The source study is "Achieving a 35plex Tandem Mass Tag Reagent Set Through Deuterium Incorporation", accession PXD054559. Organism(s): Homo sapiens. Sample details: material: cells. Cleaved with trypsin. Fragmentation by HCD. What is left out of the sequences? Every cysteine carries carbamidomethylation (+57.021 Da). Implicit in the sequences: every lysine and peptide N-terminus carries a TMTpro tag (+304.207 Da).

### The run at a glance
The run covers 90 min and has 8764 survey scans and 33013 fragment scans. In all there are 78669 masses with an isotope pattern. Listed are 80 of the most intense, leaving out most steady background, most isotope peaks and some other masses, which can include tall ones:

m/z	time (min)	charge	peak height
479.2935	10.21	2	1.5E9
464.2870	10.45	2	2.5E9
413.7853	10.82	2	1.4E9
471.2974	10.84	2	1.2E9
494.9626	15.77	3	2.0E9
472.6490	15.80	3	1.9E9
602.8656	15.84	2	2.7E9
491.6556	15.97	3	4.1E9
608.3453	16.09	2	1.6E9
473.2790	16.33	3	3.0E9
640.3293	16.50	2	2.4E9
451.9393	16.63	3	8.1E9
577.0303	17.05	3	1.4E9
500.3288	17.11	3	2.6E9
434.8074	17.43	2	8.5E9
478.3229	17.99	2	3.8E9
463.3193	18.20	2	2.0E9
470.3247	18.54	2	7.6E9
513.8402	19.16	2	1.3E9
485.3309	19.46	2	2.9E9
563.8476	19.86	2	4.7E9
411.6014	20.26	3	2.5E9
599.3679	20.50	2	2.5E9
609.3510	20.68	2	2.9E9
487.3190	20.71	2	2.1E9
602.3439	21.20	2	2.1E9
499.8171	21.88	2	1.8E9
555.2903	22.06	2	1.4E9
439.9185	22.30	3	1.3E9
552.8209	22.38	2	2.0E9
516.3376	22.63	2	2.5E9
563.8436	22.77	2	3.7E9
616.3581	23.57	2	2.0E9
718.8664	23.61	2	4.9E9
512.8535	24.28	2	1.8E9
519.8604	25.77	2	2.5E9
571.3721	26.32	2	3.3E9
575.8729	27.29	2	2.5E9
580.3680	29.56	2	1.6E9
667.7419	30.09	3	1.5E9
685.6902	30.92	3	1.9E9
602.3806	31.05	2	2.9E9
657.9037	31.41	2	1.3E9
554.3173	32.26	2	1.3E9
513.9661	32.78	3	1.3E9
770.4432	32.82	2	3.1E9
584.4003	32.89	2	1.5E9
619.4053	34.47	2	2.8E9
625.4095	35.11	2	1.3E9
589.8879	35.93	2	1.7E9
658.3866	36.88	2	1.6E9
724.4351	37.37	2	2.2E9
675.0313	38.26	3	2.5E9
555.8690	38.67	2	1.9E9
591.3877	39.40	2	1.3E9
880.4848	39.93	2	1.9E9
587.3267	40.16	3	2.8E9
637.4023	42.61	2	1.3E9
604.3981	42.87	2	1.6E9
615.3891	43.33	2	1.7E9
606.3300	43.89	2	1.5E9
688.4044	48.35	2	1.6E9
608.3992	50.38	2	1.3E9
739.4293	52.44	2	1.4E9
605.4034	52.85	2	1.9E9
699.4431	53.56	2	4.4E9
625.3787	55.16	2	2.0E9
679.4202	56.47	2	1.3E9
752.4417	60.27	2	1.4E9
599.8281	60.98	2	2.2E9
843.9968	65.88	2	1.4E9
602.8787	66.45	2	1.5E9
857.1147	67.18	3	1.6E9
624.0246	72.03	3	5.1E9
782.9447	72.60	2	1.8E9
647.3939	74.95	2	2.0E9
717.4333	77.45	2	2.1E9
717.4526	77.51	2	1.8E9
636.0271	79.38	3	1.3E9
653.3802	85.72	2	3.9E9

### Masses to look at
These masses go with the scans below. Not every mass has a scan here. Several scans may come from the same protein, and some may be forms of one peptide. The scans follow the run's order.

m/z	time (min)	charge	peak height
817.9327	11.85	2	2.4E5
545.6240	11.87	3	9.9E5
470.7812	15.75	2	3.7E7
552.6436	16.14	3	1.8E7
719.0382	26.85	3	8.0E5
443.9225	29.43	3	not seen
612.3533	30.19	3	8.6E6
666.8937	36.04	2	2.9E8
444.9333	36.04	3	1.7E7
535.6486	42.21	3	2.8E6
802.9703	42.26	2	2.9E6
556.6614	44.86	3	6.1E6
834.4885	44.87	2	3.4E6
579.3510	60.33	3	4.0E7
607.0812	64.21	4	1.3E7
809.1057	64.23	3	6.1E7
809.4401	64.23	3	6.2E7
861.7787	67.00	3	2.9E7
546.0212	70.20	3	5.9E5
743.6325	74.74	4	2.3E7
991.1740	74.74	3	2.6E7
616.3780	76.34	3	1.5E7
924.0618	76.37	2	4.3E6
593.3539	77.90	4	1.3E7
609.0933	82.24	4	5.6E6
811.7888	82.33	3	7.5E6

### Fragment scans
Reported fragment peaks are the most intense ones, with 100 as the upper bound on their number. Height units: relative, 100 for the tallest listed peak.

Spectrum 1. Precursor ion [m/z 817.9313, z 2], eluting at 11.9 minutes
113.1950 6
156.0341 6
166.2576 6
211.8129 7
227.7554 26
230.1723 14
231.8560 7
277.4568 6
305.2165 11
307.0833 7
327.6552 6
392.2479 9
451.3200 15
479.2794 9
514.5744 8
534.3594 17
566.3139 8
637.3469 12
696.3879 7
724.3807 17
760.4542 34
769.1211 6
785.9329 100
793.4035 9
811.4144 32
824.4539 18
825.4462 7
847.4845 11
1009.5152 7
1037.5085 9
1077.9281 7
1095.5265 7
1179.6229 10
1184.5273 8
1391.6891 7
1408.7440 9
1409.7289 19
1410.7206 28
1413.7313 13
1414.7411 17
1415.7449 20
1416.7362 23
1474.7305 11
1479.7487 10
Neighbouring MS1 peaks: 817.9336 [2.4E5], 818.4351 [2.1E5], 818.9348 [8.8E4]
Interpreted peaks:
tag ion: 305.2165
b1: 392.2479
y1: 451.3200
b2: 479.2794
y2-CH4SO: 534.3594
b3: 566.3139
b4: 637.3469
a5: 696.3879
b5: 724.3807
y4-CH4SO: 760.4542
precursor-CH4SO++: 785.9329
b6-H2O: 793.4035
b6: 811.4144
y4: 824.4539
y5-CH4SO: 847.4845
a8: 1009.5152
b8: 1037.5085
y9-CH4SO: 1179.6229
Top hit: SSSASSPEM[Oxidation]K
Reliability: 0.99
Protein: Serine/arginine repetitive matrix protein 2 (SRRM2, Q9UQ35)

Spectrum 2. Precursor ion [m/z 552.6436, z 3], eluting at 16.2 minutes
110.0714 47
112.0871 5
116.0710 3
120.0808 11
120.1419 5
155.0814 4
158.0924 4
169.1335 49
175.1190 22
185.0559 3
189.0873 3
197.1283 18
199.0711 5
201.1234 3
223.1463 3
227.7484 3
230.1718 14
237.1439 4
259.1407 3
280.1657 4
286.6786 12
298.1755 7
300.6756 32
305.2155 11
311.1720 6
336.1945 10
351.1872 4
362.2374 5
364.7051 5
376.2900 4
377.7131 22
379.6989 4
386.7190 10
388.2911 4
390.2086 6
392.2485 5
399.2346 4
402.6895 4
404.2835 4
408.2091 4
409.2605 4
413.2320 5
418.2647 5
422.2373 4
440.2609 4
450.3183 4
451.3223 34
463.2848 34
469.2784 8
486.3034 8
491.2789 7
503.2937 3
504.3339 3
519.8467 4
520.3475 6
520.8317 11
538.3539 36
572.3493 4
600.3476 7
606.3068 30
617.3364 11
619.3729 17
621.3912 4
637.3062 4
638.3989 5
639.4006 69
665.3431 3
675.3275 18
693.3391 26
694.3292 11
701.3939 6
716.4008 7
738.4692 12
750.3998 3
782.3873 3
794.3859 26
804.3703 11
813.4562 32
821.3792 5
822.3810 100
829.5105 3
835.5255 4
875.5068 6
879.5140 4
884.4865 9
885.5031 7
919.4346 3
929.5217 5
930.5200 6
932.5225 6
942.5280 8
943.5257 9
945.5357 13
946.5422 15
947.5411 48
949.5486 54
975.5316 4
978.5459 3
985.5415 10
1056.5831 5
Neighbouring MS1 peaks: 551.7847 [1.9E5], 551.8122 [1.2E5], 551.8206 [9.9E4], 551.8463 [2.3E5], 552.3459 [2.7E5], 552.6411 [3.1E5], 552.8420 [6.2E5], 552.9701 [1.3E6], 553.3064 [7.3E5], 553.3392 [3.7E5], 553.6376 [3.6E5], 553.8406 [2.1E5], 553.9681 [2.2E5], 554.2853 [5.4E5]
Interpreted peaks:
immonium H: 110.0714
immonium R-NH3: 112.0871
y1-NH3: 158.0924
y1: 175.1190
b3++: 300.6756
tag ion: 305.2155
internal PVN: 311.1720
b4++: 336.1945
b5-H2O++: 377.7131
b5++: 386.7190
y4: 390.2086
b1: 392.2485
b6-H2O++: 413.2320
b6++: 422.2373
b2: 463.2848
y5: 503.2937
a3: 572.3493
b3: 600.3476
y6: 617.3364
y7: 716.4008
y8: 813.4562
y9: 884.4865
y10: 985.5415
y11: 1056.5831
Top hit: SAHATAPVNIAGSR
Reliability: 0.99
Protein: Serine/arginine repetitive matrix protein 2 (SRRM2, Q9UQ35)

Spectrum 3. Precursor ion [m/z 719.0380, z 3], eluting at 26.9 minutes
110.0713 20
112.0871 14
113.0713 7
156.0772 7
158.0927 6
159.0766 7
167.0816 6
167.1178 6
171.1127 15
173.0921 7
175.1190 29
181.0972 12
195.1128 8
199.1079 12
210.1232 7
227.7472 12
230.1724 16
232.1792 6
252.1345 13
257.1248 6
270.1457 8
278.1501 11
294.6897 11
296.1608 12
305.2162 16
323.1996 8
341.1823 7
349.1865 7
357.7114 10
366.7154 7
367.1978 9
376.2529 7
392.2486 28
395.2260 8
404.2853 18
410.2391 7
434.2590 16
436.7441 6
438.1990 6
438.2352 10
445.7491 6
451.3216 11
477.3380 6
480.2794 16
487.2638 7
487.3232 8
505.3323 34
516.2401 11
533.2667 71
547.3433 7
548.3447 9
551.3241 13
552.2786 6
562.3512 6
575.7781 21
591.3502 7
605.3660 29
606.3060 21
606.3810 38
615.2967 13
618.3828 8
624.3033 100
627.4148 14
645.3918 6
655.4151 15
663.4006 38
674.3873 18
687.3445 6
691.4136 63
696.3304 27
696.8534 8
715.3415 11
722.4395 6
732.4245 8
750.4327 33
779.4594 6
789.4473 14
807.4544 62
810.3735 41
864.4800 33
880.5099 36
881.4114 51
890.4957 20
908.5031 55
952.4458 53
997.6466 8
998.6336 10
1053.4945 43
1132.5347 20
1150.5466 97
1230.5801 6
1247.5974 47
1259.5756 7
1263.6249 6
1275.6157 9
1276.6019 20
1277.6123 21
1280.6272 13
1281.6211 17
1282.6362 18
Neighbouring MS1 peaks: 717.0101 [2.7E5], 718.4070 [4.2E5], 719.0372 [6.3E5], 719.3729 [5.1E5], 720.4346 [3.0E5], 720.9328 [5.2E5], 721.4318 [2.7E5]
Interpreted peaks:
immonium R-NH3: 112.0871
y1-NH3: 158.0927
internal TG: 159.0766
internal PP-CO: 167.1178
internal TP-CO: 171.1127
internal TA: 173.0921
y1: 175.1190
internal TP-H2O: 181.0972
internal PP: 195.1128
internal TP: 199.1079
internal PTA-H2O: 252.1345
internal AAN: 257.1248
internal PTA: 270.1457
internal TPP-H2O: 278.1501
internal TPP: 296.1608
tag ion: 305.2162
internal PTAA: 341.1823
y3: 349.1865
internal PPTA: 367.1978
b1: 392.2486
internal PPTAA: 438.2352
a2: 477.3380
b2-H2O: 487.3232
b2: 505.3323
y5-NH3: 516.2401
y5: 533.2667
internal PPTAAN: 552.2786
y11++: 575.7781
b3: 606.3810
y12-H2O++: 615.2967
y12++: 624.3033
b4-H2O: 645.3918
b4: 663.4006
y6: 696.3304
a5: 722.4395
b5-H2O: 732.4245
b5: 750.4327
a6: 779.4594
b6-H2O: 789.4473
b6: 807.4544
y7: 810.3735
a7: 880.5099
y8: 881.4114
b7-H2O: 890.4957
b7: 908.5031
y9: 952.4458
y10: 1053.4945
y11-H2O: 1132.5347
y11: 1150.5466
y12-NH3: 1230.5801
y12: 1247.5974
Top hit: SLTGSGTPPTAANYPSSSR
Reliability: 0.99
Protein: Serine/arginine repetitive matrix protein 2 (SRRM2, Q9UQ35)

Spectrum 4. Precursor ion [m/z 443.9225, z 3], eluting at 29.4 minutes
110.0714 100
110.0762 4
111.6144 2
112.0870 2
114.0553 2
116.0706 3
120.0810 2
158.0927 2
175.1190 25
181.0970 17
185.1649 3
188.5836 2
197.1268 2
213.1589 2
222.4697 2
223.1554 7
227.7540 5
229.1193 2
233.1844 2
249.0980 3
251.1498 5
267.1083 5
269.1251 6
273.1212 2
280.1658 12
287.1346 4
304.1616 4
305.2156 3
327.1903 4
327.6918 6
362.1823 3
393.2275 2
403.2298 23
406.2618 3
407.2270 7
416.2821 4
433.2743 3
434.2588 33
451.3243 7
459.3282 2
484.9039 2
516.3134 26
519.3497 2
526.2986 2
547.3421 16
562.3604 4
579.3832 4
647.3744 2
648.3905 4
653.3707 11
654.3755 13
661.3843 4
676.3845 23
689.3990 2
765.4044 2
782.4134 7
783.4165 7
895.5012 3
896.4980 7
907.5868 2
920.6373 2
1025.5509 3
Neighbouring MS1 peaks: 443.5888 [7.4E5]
Interpreted peaks:
immonium H: 110.0714
immonium R-NH3: 112.0870
y1-NH3: 158.0927
y1: 175.1190
internal LV-CO: 185.1649
internal LV: 213.1589
internal HL-CO: 223.1554
internal VE: 229.1193
internal EH-H2O: 249.0980
internal HL: 251.1498
internal EH: 267.1083
y2-NH3: 287.1346
y2: 304.1616
tag ion: 305.2156
y5++: 327.1903
y5++ iso1: 327.6918
y3: 403.2298
a1: 406.2618
b4++: 407.2270
b1: 434.2588
y4: 516.3134
a2: 519.3497
b2: 547.3421
a3: 648.3905
y5: 653.3707
y5 iso1: 654.3755
b3: 676.3845
y6: 782.4134
y6 iso1: 783.4165
y7: 895.5012
y7 iso1: 896.4980
Top hit: EIEHLVER selected as M+1
Reliability: 0.99
Protein: Kinesin-like protein KIF18A (KIF18A, Q8NI77)

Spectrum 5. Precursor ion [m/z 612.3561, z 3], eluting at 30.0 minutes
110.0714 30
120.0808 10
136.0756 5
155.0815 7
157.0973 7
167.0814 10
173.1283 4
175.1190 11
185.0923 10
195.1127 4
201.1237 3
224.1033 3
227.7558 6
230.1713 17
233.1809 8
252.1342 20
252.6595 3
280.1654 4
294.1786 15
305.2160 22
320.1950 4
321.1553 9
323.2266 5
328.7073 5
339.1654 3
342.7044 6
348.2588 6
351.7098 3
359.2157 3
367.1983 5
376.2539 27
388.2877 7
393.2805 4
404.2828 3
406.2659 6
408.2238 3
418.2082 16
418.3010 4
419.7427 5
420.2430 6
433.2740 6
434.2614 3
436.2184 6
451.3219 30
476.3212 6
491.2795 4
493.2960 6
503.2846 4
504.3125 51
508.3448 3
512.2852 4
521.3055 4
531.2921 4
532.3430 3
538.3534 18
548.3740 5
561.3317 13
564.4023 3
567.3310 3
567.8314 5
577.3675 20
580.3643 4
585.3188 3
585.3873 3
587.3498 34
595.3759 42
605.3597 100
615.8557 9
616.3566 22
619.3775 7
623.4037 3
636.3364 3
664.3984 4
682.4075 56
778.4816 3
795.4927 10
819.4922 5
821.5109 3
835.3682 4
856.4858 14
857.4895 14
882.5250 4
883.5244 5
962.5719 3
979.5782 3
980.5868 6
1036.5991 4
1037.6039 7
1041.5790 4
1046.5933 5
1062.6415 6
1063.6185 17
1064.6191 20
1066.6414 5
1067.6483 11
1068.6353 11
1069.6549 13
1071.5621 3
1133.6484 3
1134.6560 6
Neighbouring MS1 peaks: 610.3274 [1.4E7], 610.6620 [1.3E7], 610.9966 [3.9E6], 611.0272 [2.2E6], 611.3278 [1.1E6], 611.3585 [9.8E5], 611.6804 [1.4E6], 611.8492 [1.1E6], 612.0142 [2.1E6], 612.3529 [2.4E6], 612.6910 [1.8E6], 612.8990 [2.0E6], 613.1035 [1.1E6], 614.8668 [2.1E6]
Interpreted peaks:
internal PG: 155.0815
internal PS-CO: 157.0973
internal PS-H2O: 167.0814
internal SL-CO: 173.1283
internal PS: 185.0923
internal PP: 195.1127
internal SL: 201.1237
internal PPG: 252.1342
tag ion: 305.2160
internal PGPS: 339.1654
a1: 348.2588
b1: 376.2539
internal PPGPS: 436.2184
y1: 451.3219
a2: 476.3212
b2: 504.3125
y2: 538.3534
y9++: 567.3310
a3: 577.3675
b3-H2O: 587.3498
y3: 595.3759
b3: 605.3597
y10++: 615.8557
y4-H2O: 664.3984
y4: 682.4075
y5: 795.4927
b6: 856.4858
b6 iso1: 857.4895
y6: 882.5250
y7: 979.5782
y8: 1036.5991
y9: 1133.6484
Top hit: AQTPPGPSLSGSK
Reliability: 0.99
Protein: Serine/arginine repetitive matrix protein 2 (SRRM2, Q9UQ35)

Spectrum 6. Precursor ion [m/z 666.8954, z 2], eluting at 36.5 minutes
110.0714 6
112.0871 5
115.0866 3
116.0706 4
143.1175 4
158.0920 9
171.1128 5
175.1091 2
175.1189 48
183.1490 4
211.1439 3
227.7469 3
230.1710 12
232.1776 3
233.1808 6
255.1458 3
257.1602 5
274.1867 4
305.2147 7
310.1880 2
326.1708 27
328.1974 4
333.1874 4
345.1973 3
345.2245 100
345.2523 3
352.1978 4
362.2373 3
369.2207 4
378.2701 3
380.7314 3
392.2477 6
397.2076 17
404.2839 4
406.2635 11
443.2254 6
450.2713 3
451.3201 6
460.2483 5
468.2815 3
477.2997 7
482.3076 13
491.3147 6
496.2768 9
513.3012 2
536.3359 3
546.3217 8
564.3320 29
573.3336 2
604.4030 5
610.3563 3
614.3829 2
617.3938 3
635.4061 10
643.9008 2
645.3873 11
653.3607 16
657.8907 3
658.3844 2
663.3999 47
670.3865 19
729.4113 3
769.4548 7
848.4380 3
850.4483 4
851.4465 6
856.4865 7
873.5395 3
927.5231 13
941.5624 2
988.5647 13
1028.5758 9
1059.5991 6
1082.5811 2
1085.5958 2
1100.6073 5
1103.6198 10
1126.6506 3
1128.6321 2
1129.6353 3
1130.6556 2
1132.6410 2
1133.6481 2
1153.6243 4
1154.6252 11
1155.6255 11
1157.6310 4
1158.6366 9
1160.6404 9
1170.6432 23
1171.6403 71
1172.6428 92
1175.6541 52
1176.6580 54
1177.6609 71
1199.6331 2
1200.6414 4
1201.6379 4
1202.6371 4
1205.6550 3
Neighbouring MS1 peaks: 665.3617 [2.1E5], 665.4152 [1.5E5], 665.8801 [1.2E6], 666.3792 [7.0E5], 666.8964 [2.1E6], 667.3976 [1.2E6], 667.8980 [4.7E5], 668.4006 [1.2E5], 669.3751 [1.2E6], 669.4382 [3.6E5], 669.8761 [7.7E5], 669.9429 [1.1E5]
Interpreted peaks:
immonium R-NH3: 112.0871
y1-NH3: 158.0920
y1: 175.1189
y2-NH3: 257.1602
y2: 274.1867
tag ion: 305.2147
internal PLD: 326.1708
y3-NH3: 328.1974
y3: 345.2245
a1: 378.2701
internal PLDA: 397.2076
b1: 406.2635
y4-NH3: 443.2254
y4: 460.2483
b2: 477.2997
internal PLDAV: 496.2768
a3: 536.3359
b3-H2O: 546.3217
b3: 564.3320
y5: 573.3336
a4: 635.4061
b4-H2O: 645.3873
y6-NH3: 653.3607
precursor-H2O++: 657.8907
precursor-NH3++: 658.3844
b4: 663.3999
y6: 670.3865
y7: 769.4548
y8: 856.4865
b6: 873.5395
y9: 927.5231
b7: 988.5647
b8: 1059.5991
Top hit: TASVPLDAVR
Reliability: 0.99
Protein: Large ribosomal subunit protein mL38 (MRPL38, Q96DV4)

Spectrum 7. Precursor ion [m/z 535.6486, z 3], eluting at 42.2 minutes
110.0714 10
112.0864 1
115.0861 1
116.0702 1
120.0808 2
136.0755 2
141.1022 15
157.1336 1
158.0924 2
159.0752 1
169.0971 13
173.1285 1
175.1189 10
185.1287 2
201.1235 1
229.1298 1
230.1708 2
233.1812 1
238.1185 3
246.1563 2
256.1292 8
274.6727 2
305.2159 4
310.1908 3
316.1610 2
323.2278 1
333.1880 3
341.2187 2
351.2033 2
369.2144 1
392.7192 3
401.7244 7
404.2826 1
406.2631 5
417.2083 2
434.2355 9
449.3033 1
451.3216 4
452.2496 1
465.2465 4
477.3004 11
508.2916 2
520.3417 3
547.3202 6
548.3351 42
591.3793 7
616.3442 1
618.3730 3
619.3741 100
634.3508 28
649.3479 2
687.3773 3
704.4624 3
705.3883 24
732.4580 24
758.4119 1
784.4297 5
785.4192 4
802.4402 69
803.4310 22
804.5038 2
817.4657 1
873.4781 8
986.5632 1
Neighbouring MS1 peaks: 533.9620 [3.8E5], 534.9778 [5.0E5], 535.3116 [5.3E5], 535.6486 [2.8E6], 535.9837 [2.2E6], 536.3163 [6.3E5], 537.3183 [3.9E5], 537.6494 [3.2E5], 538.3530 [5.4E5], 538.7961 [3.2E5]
Interpreted peaks:
immonium R-NH3: 112.0864
internal AP-CO: 141.1022
internal AL-CO: 157.1336
y1-NH3: 158.0924
internal AS: 159.0752
internal AP: 169.0971
internal SL-CO: 173.1285
y1: 175.1189
internal AL: 185.1287
internal SL: 201.1235
y2-NH3: 229.1298
internal PAS-H2O: 238.1185
y2: 246.1563
internal PAS: 256.1292
tag ion: 305.2159
y3-NH3: 316.1610
y3: 333.1880
internal PASL: 369.2144
y8-H2O++: 392.7192
y8++: 401.7244
b1: 406.2631
y4-NH3: 417.2083
y4: 434.2355
a2: 449.3033
b2: 477.3004
a3: 520.3417
y5: 547.3202
b3: 548.3351
a4: 591.3793
y6-H2O: 616.3442
b4: 619.3741
y6: 634.3508
y7-H2O: 687.3773
a5: 704.4624
y7: 705.3883
b5: 732.4580
y8-H2O: 784.4297
y8-NH3: 785.4192
y8: 802.4402
y9: 873.4781
y10: 986.5632
Top hit: TAAALAPASLTSAR
Reliability: 0.99
Protein: Serine/arginine repetitive matrix protein 2 (SRRM2, Q9UQ35)

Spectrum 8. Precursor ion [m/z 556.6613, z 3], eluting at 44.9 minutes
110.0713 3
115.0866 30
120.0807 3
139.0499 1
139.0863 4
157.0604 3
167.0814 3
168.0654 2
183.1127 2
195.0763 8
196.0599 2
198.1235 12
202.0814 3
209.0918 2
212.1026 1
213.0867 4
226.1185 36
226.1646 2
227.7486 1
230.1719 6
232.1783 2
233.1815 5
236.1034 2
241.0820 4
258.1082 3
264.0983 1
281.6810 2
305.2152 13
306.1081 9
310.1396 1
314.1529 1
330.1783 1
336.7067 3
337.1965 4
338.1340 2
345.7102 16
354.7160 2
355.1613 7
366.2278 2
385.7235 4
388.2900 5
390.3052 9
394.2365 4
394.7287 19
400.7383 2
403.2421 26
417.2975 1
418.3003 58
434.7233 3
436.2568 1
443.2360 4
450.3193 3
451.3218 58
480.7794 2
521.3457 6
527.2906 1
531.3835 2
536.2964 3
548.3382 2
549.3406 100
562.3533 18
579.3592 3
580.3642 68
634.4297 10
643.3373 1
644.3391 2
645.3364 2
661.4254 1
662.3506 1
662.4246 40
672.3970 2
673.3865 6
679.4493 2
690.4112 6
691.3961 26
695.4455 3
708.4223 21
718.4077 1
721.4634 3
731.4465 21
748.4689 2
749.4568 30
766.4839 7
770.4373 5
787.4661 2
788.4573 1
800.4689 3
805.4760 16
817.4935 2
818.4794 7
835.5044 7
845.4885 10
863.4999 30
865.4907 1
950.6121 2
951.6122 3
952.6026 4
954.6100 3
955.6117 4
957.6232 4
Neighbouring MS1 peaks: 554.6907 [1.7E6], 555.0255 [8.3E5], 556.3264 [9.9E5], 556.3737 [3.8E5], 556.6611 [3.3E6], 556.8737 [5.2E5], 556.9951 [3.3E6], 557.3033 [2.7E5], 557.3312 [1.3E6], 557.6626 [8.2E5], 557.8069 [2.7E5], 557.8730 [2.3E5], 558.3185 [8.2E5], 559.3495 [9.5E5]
Interpreted peaks:
internal PQ-CO: 198.1235
internal SN: 202.0814
internal NP: 212.1026
internal PQ: 226.1185
y1++: 226.1646
internal QE: 258.1082
y2-H2O++: 281.6810
tag ion: 305.2152
y3-H2O++: 345.7102
y3++: 354.7160
internal PQE: 355.1613
a1: 390.3052
y4-H2O++: 394.2365
y4-NH3++: 394.7287
y4++: 403.2421
b1: 418.3003
y1: 451.3218
a2: 521.3457
b2: 549.3406
y2-H2O: 562.3533
y2: 580.3642
a3: 634.4297
b3: 662.4246
y3-H2O: 690.4112
y3-NH3: 691.3961
y3: 708.4223
a4: 721.4634
b4-H2O: 731.4465
b4: 749.4568
y4-H2O: 787.4661
y4-NH3: 788.4573
y4: 805.4760
a5: 835.5044
b5-H2O: 845.4885
b5: 863.4999
Top hit: LMISNPQEK
Reliability: 0.99
Protein: Kinesin-like protein KIF18A (KIF18A, Q8NI77)

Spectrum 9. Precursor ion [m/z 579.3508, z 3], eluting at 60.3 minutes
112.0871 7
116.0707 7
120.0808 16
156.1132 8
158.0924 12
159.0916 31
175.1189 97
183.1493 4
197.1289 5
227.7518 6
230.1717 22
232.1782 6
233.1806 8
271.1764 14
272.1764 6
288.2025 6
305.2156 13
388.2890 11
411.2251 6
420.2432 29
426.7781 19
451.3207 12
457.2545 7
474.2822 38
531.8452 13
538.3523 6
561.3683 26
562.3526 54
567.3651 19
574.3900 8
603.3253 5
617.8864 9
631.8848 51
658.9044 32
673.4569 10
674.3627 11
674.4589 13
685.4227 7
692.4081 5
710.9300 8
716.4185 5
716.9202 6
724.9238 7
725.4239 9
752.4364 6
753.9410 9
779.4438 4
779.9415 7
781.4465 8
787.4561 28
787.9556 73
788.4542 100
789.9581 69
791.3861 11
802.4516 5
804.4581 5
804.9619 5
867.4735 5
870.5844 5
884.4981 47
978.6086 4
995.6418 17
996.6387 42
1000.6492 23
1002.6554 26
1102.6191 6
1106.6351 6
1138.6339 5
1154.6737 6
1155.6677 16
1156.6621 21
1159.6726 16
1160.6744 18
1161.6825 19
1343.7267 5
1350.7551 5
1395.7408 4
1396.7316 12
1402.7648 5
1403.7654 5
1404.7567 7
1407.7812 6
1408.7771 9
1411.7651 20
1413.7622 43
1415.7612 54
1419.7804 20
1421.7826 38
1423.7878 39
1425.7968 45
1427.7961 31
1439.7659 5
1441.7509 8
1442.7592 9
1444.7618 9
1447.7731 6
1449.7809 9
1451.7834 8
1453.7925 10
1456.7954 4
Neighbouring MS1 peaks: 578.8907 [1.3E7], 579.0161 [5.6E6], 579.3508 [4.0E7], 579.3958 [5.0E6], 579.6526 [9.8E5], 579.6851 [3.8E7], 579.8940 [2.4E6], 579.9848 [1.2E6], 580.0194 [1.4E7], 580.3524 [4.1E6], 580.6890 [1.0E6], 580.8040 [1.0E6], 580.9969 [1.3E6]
Interpreted peaks:
immonium R-NH3: 112.0871
y1-NH3: 158.0924
immonium W: 159.0916
y1: 175.1189
y2-NH3: 271.1764
y2: 288.2025
tag ion: 305.2156
internal PLAE: 411.2251
b1: 420.2432
b2++: 426.7781
y3-NH3: 457.2545
y3: 474.2822
b4++: 531.8452
b5++: 567.3651
y4: 603.3253
b6++: 631.8848
y8++: 658.9044
y5: 674.3627
b7++: 724.9238
b7++ iso1: 725.4239
y7-NH3: 867.4735
y7: 884.4981
Top hit: DKPLAEWLR
Reliability: 0.99
Protein: Phosphatidylinositol 4-phosphate 3-kinase C2 domain-containing subunit alpha (PIK3C2A, O00443)

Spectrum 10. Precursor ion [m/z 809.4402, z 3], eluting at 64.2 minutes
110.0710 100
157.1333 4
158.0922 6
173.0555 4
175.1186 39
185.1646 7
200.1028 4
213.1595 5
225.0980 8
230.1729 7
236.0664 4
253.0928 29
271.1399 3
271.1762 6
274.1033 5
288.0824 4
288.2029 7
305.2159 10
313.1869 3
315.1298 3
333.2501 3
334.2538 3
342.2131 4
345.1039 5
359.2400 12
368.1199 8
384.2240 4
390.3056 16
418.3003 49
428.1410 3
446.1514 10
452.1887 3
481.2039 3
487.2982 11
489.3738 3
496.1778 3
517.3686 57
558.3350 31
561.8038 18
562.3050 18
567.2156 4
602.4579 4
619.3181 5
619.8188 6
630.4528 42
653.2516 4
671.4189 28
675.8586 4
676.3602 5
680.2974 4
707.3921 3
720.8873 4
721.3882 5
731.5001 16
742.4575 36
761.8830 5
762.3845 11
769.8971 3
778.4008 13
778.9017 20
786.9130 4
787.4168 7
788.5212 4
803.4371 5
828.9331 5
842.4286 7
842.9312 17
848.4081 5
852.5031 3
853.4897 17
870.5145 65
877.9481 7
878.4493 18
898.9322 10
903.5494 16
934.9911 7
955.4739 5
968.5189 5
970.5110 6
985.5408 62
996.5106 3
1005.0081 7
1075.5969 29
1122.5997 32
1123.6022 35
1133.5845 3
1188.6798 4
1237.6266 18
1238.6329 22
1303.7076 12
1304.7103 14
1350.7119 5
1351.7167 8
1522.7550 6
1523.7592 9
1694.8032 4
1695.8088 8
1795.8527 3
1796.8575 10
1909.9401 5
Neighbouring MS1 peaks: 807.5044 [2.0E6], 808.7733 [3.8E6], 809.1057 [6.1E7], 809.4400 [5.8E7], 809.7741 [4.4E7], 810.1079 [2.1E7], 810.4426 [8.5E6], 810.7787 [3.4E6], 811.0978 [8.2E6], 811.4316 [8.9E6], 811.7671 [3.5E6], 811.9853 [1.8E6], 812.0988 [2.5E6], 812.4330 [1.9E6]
Interpreted peaks: none made
Top hit: no confident match

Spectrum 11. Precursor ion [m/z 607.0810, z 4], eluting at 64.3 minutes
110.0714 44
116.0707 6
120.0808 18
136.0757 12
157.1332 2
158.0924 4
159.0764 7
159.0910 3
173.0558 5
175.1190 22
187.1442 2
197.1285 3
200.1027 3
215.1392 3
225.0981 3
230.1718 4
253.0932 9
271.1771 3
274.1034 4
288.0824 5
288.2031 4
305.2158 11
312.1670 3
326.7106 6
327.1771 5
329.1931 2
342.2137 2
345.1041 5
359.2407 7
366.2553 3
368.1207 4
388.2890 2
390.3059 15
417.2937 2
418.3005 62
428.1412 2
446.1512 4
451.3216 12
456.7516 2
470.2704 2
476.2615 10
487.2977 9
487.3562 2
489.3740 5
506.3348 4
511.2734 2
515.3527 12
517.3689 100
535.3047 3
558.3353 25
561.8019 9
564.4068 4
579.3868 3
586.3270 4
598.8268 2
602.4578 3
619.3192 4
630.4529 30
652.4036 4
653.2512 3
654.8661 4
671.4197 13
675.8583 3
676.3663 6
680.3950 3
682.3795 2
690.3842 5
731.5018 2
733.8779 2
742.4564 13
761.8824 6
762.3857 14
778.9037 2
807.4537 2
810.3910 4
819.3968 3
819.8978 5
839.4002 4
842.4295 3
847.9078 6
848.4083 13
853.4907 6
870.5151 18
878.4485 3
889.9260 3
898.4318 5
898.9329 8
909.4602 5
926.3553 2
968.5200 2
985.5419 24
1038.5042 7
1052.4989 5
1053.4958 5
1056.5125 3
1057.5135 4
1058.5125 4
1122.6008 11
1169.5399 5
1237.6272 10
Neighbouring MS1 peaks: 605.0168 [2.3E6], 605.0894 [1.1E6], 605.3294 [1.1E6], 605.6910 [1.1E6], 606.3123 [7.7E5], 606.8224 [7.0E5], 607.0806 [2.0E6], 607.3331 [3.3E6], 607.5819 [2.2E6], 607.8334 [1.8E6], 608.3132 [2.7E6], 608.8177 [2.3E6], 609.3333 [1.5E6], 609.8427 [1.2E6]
Interpreted peaks:
immonium H: 110.0714
y1-NH3: 158.0924
internal TG: 159.0764
internal GD: 173.0558
y1: 175.1190
internal IT-CO: 187.1442
internal IT-H2O: 197.1285
internal QA: 200.1027
internal IT: 215.1392
internal DH-CO: 225.0981
internal DH: 253.0932
y2-NH3: 271.1771
internal TGD: 274.1034
internal DGD: 288.0824
y2: 288.2031
tag ion: 305.2158
y3-NH3: 342.2137
internal GDGD: 345.1041
y3: 359.2407
internal DHD: 368.1207
a1: 390.3059
b1: 418.3005
y4-NH3: 470.2704
y4: 487.2977
a2: 489.3740
b2: 517.3689
y5: 558.3353
y10++: 561.8019
a3: 602.4578
y11++: 619.3192
b3: 630.4529
y6: 671.4197
y12++: 675.8583
b4: 731.5018
y7: 742.4564
y14++: 761.8824
y15-H2O++: 810.3910
y15++: 819.3968
y15++ iso1: 819.8978
y16-NH3++: 839.4002
b13++: 842.4295
y16++: 847.9078
y8-NH3: 853.4907
y8: 870.5151
y17-NH3++: 889.9260
y17++: 898.4318
y17++ iso1: 898.9329
y9-NH3: 968.5200
y9: 985.5419
y10: 1122.6008
y11: 1237.6272
Top hit: IVITGDGDIDHDQALAQAIR
Reliability: 0.99
Protein: Band 4.1-like protein 2 (EPB41L2, O43491)

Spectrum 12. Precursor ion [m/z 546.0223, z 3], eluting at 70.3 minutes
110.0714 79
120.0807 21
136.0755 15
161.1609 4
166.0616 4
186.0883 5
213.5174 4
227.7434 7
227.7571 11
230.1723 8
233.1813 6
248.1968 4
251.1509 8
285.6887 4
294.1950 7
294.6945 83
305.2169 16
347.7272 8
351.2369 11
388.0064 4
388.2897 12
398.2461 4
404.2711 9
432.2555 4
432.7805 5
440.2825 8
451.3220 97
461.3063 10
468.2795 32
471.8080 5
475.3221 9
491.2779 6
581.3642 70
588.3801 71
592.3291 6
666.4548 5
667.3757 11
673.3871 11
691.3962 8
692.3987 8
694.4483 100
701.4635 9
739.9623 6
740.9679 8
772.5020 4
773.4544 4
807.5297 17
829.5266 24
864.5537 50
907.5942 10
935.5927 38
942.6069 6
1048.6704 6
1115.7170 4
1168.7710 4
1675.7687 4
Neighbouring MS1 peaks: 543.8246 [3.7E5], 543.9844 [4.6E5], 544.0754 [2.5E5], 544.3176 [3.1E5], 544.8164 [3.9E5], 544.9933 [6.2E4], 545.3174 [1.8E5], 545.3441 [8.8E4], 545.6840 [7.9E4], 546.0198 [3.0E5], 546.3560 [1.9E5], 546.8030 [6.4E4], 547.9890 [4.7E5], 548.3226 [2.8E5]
Interpreted peaks:
immonium H: 110.0714
immonium Y: 136.0755
internal IH: 251.1509
y2++: 294.6945
tag ion: 305.2169
y3++: 351.2369
a1: 440.2825
y1: 451.3220
b1: 468.2795
y6++: 471.8080
b2: 581.3642
y2: 588.3801
a3: 666.4548
b3: 694.4483
y3: 701.4635
y4: 772.5020
b4: 807.5297
y5: 829.5266
b5: 864.5537
a6: 907.5942
b6: 935.5927
y6: 942.6069
b7: 1048.6704
y8: 1168.7710
Top hit: YLLLGAIHK
Reliability: 0.99
Protein: Tetratricopeptide repeat protein 39C (TTC39C, Q8N584)

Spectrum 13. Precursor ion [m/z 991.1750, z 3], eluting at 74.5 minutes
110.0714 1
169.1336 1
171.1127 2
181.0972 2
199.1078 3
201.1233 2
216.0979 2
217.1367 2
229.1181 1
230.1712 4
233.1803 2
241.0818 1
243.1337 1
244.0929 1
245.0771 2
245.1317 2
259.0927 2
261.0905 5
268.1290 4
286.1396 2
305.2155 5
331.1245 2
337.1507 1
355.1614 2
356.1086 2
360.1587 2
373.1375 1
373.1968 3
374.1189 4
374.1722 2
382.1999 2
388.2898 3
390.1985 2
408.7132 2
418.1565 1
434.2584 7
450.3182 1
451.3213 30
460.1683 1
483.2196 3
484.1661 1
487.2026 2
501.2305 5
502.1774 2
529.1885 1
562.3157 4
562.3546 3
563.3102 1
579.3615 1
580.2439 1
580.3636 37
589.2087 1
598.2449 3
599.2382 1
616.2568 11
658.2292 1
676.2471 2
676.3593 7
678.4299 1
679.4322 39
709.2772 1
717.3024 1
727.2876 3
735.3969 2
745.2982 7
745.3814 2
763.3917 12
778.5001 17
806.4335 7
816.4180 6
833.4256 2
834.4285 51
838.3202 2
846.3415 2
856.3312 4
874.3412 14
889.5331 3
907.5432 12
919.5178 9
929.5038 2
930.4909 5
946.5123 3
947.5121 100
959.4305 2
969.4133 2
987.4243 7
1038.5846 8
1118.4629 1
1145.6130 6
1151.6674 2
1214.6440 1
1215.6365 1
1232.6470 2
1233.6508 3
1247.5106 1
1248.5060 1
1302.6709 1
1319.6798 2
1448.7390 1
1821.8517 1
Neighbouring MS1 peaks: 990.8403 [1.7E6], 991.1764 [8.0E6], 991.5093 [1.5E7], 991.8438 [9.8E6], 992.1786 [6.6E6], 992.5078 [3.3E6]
Interpreted peaks:
internal PT-CO: 171.1127
internal PT-H2O: 181.0972
internal PT: 199.1078
internal EV-CO: 201.1233
internal SQ: 216.0979
internal LM-CO: 217.1367
internal EV: 229.1181
internal EE-H2O: 241.0818
internal EL: 243.1337
internal QD: 244.0929
internal DE: 245.0771
internal LM: 245.1317
internal EE: 259.0927
internal ME: 261.0905
internal PTS-H2O: 268.1290
internal PTS: 286.1396
tag ion: 305.2155
internal SQD: 331.1245
internal DEE-H2O: 356.1086
internal MEV: 360.1587
internal QDE: 373.1375
internal DEE: 374.1189
internal ELM: 374.1722
internal SSQD: 418.1565
b1: 434.2584
y1: 451.3213
internal SQDE: 460.1683
internal DEEL: 487.2026
internal PTSSQ: 501.2305
internal QDEE: 502.1774
b2: 562.3157
y2-H2O: 562.3546
y2: 580.3636
internal PTSSQD: 616.2568
b3: 676.3593
y3: 679.4322
a4: 735.3969
b4-H2O: 745.3814
b4: 763.3917
y4: 778.5001
a5: 806.4335
b5-H2O: 816.4180
b5: 834.4285
y5-H2O: 889.5331
y5: 907.5432
a6: 919.5178
b6-H2O: 929.5038
b6-NH3: 930.4909
b6: 947.5121
y6: 1038.5846
b8: 1145.6130
y7: 1151.6674
b9-H2O: 1214.6440
b9: 1232.6470
b9 iso1: 1233.6508
b10: 1319.6798
Top hit: EQNSALPTSSQDEELMEVVEK
Reliability: 0.99
Protein: Serine/arginine repetitive matrix protein 2 (SRRM2, Q9UQ35)

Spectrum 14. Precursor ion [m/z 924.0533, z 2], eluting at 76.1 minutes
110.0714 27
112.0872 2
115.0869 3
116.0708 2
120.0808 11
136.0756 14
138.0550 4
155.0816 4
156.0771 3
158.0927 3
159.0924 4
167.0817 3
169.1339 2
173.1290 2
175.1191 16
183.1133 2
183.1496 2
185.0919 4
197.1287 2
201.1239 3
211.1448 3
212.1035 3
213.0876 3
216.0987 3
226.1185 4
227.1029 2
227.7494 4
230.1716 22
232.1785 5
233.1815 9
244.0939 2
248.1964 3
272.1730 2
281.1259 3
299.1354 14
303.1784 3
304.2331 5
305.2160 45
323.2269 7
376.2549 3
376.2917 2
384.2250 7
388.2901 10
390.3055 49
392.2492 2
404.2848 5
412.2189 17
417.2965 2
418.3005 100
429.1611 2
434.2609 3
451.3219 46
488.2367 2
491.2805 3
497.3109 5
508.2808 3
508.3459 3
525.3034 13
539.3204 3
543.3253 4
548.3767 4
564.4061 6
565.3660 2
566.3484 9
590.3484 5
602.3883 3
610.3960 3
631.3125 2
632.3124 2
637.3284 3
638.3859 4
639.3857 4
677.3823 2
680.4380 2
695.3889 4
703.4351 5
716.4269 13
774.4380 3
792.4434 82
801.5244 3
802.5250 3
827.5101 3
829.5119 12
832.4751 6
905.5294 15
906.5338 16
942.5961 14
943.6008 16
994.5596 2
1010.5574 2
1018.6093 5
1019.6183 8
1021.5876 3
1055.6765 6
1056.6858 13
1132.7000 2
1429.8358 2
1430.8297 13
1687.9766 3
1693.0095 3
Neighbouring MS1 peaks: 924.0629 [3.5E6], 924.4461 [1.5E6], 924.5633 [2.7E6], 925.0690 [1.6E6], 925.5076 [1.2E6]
Interpreted peaks:
internal PS-H2O: 167.0817
internal LP-CO: 183.1496
internal PS: 185.0919
internal LP: 211.1448
internal PE: 227.1029
internal PSN-H2O: 281.1259
internal PSN: 299.1354
tag ion: 305.2160
a1: 390.3055
internal PSNI: 412.2189
b1: 418.3005
y1: 451.3219
internal PSNIL: 525.3034
y2: 566.3484
b3: 602.3883
internal PSNILL: 638.3859
y3-H2O: 677.3823
y3: 695.3889
b4: 716.4269
y4-H2O: 774.4380
y4: 792.4434
b5: 829.5119
y5: 905.5294
y5 iso1: 906.5338
b6: 942.5961
b6 iso1: 943.6008
y6: 1018.6093
b7: 1055.6765
y10: 1429.8358
Top hit: IPSNILLPEDK
Reliability: 0.90
Protein: Protein MIS12 homolog (MIS12, Q9H081)

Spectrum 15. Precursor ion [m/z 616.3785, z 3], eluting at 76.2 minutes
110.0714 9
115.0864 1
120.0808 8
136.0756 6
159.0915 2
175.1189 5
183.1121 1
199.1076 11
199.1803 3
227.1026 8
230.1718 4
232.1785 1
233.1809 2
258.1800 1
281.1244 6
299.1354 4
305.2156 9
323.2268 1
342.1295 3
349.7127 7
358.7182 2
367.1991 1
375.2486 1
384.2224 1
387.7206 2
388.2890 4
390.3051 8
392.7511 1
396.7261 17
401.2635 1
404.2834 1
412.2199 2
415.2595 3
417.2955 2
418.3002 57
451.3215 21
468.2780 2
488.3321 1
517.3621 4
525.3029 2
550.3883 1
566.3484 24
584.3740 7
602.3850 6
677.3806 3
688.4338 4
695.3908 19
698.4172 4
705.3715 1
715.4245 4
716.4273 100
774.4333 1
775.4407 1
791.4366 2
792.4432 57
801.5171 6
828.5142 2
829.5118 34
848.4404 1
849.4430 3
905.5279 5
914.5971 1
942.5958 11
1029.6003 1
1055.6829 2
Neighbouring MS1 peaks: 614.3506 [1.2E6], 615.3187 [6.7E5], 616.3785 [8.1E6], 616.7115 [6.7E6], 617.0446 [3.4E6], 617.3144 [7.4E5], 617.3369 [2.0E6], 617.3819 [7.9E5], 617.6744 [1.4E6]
The same neutral mass as scan 14, in a different charge state and at about the same time. The peaks in common include scan 14's b5, b6, b7, y1, y2, y3, y4 and y5.
Interpreted peaks:
internal PE-CO: 199.1076
internal PE: 227.1026
internal PSN-H2O: 281.1244
internal PSN: 299.1354
tag ion: 305.2156
internal PED: 342.1295
y4-H2O++: 387.7206
a1: 390.3051
y4++: 396.7261
internal PSNI: 412.2199
b1: 418.3002
y1: 451.3215
internal PSNIL: 525.3029
y2: 566.3484
b3-H2O: 584.3740
b3: 602.3850
y3-H2O: 677.3806
a4: 688.4338
y3: 695.3908
b4-H2O: 698.4172
b4: 716.4273
y4-H2O: 774.4333
y4: 792.4432
a5: 801.5171
b5: 829.5118
y5: 905.5279
a6: 914.5971
b6: 942.5958
b7: 1055.6829
Top hit: IPSNILLPEDK
Reliability: 0.99
Protein: Protein MIS12 homolog (MIS12, Q9H081)

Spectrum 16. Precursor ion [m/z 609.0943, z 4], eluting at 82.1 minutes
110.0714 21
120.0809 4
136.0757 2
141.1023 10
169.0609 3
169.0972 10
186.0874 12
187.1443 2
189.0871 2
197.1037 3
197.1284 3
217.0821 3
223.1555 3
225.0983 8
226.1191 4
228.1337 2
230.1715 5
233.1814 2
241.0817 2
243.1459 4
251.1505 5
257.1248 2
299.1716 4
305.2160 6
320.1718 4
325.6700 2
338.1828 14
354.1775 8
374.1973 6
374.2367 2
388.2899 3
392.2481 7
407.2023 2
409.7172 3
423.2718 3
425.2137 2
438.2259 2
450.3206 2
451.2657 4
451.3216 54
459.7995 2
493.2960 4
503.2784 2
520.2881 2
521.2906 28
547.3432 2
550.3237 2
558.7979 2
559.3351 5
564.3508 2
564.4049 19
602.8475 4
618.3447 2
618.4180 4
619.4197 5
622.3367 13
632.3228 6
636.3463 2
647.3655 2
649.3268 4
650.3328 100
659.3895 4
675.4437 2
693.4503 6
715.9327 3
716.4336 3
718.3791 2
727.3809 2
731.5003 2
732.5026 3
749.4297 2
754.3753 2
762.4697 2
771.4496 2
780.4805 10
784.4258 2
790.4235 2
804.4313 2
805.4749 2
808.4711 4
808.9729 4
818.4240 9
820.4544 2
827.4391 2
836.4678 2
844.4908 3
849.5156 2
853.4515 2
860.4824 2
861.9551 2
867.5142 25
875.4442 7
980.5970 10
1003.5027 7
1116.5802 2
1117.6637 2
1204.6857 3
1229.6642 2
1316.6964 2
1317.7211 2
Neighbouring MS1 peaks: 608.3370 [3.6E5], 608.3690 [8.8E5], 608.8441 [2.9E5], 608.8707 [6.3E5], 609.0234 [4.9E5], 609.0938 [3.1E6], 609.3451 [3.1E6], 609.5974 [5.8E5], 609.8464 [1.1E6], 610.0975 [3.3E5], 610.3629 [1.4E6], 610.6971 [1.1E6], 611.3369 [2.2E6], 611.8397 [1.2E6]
Interpreted peaks:
immonium H: 110.0714
internal PA-CO: 141.1023
internal PA: 169.0972
internal GQ: 186.0874
internal SE-CO: 189.0871
internal SH-CO: 197.1037
internal SE: 217.0821
internal HL-CO: 223.1555
internal SH: 225.0983
internal PAG: 226.1191
internal HL: 251.1505
internal AGQ: 257.1248
internal GQI: 299.1716
tag ion: 305.2160
internal LSH-H2O: 320.1718
internal LSH: 338.1828
internal PAGQ: 354.1775
b1: 392.2481
internal SHLS: 425.2137
internal ILSH: 451.2657
y1: 451.3216
a2: 493.2960
b2-H2O: 503.2784
b2: 521.2906
y7-H2O++: 550.3237
y7++: 559.3351
y2: 564.4049
y8++: 602.8475
a3: 622.3367
b3-H2O: 632.3228
b3: 650.3328
y9++: 659.3895
y3-H2O: 675.4437
y3: 693.4503
y10++: 715.9327
y10++ iso1: 716.4336
b11-H2O++: 718.3791
b11++: 727.3809
y4-H2O: 762.4697
y11-NH3++: 771.4496
y4: 780.4805
a5: 790.4235
y12++: 808.4711
y12++ iso1: 808.9729
b5: 818.4240
b13++: 827.4391
b14-H2O++: 861.9551
y5: 867.5142
b6: 875.4442
y6: 980.5970
b7: 1003.5027
b8: 1116.5802
y7: 1117.6637
y8: 1204.6857
b9: 1229.6642
b10: 1316.6964
Top hit: SEEPAGQILSHLSSELK
Reliability: 0.99
Protein: Serine/arginine repetitive matrix protein 2 (SRRM2, Q9UQ35)

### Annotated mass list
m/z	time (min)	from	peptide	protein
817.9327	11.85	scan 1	SSSASSPEM[Oxidation]K	SRRM2
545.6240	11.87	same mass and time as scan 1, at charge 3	SSSASSPEM[Oxidation]K	SRRM2
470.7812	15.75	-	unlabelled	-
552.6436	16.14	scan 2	SAHATAPVNIAGSR	SRRM2
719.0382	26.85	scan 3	SLTGSGTPPTAANYPSSSR	SRRM2
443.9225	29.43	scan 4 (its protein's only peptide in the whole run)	EIEHLVER selected as M+1	KIF18A (rests on one peptide)
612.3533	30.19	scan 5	AQTPPGPSLSGSK	SRRM2
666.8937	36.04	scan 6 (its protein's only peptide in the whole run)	TASVPLDAVR	MRPL38 (rests on one peptide)
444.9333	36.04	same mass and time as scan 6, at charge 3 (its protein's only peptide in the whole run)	TASVPLDAVR	MRPL38 (rests on one peptide)
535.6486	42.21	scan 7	TAAALAPASLTSAR	SRRM2
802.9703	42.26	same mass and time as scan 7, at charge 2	TAAALAPASLTSAR	SRRM2
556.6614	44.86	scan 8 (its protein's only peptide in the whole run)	LMISNPQEK	KIF18A (rests on one peptide)
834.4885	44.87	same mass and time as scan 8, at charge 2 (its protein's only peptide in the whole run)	LMISNPQEK	KIF18A (rests on one peptide)
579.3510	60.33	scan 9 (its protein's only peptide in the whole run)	DKPLAEWLR	PIK3C2A (rests on one peptide)
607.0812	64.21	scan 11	IVITGDGDIDHDQALAQAIR	EPB41L2
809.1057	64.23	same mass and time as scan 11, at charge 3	IVITGDGDIDHDQALAQAIR	EPB41L2
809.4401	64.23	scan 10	unlabelled	-
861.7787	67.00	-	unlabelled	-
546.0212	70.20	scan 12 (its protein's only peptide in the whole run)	YLLLGAIHK	TTC39C (rests on one peptide)
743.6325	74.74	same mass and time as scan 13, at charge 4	EQNSALPTSSQDEELMEVVEK	SRRM2
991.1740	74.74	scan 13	EQNSALPTSSQDEELMEVVEK	SRRM2
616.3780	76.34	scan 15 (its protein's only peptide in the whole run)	IPSNILLPEDK	MIS12 (rests on one peptide)
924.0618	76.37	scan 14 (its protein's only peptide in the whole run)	IPSNILLPEDK	MIS12 (rests on one peptide)
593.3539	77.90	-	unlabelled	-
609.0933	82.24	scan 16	SEEPAGQILSHLSSELK	SRRM2
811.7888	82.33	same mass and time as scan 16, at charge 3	SEEPAGQILSHLSSELK	SRRM2

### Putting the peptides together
- Scans 1, 2, 3, 5, 7, 13 and 16: 7 peptides of Serine/arginine repetitive matrix protein 2 (SRRM2, Q9UQ35). These scans cover residues 1001-1013, 1224-1261, 1419-1428, 2310-2328 and 2343-2370 of its 2752 residues.
- Scans 4 and 8: 2 peptides of Kinesin-like protein KIF18A (KIF18A, Q8NI77). These scans cover residues 409-417 and 603-610 of its 898 residues.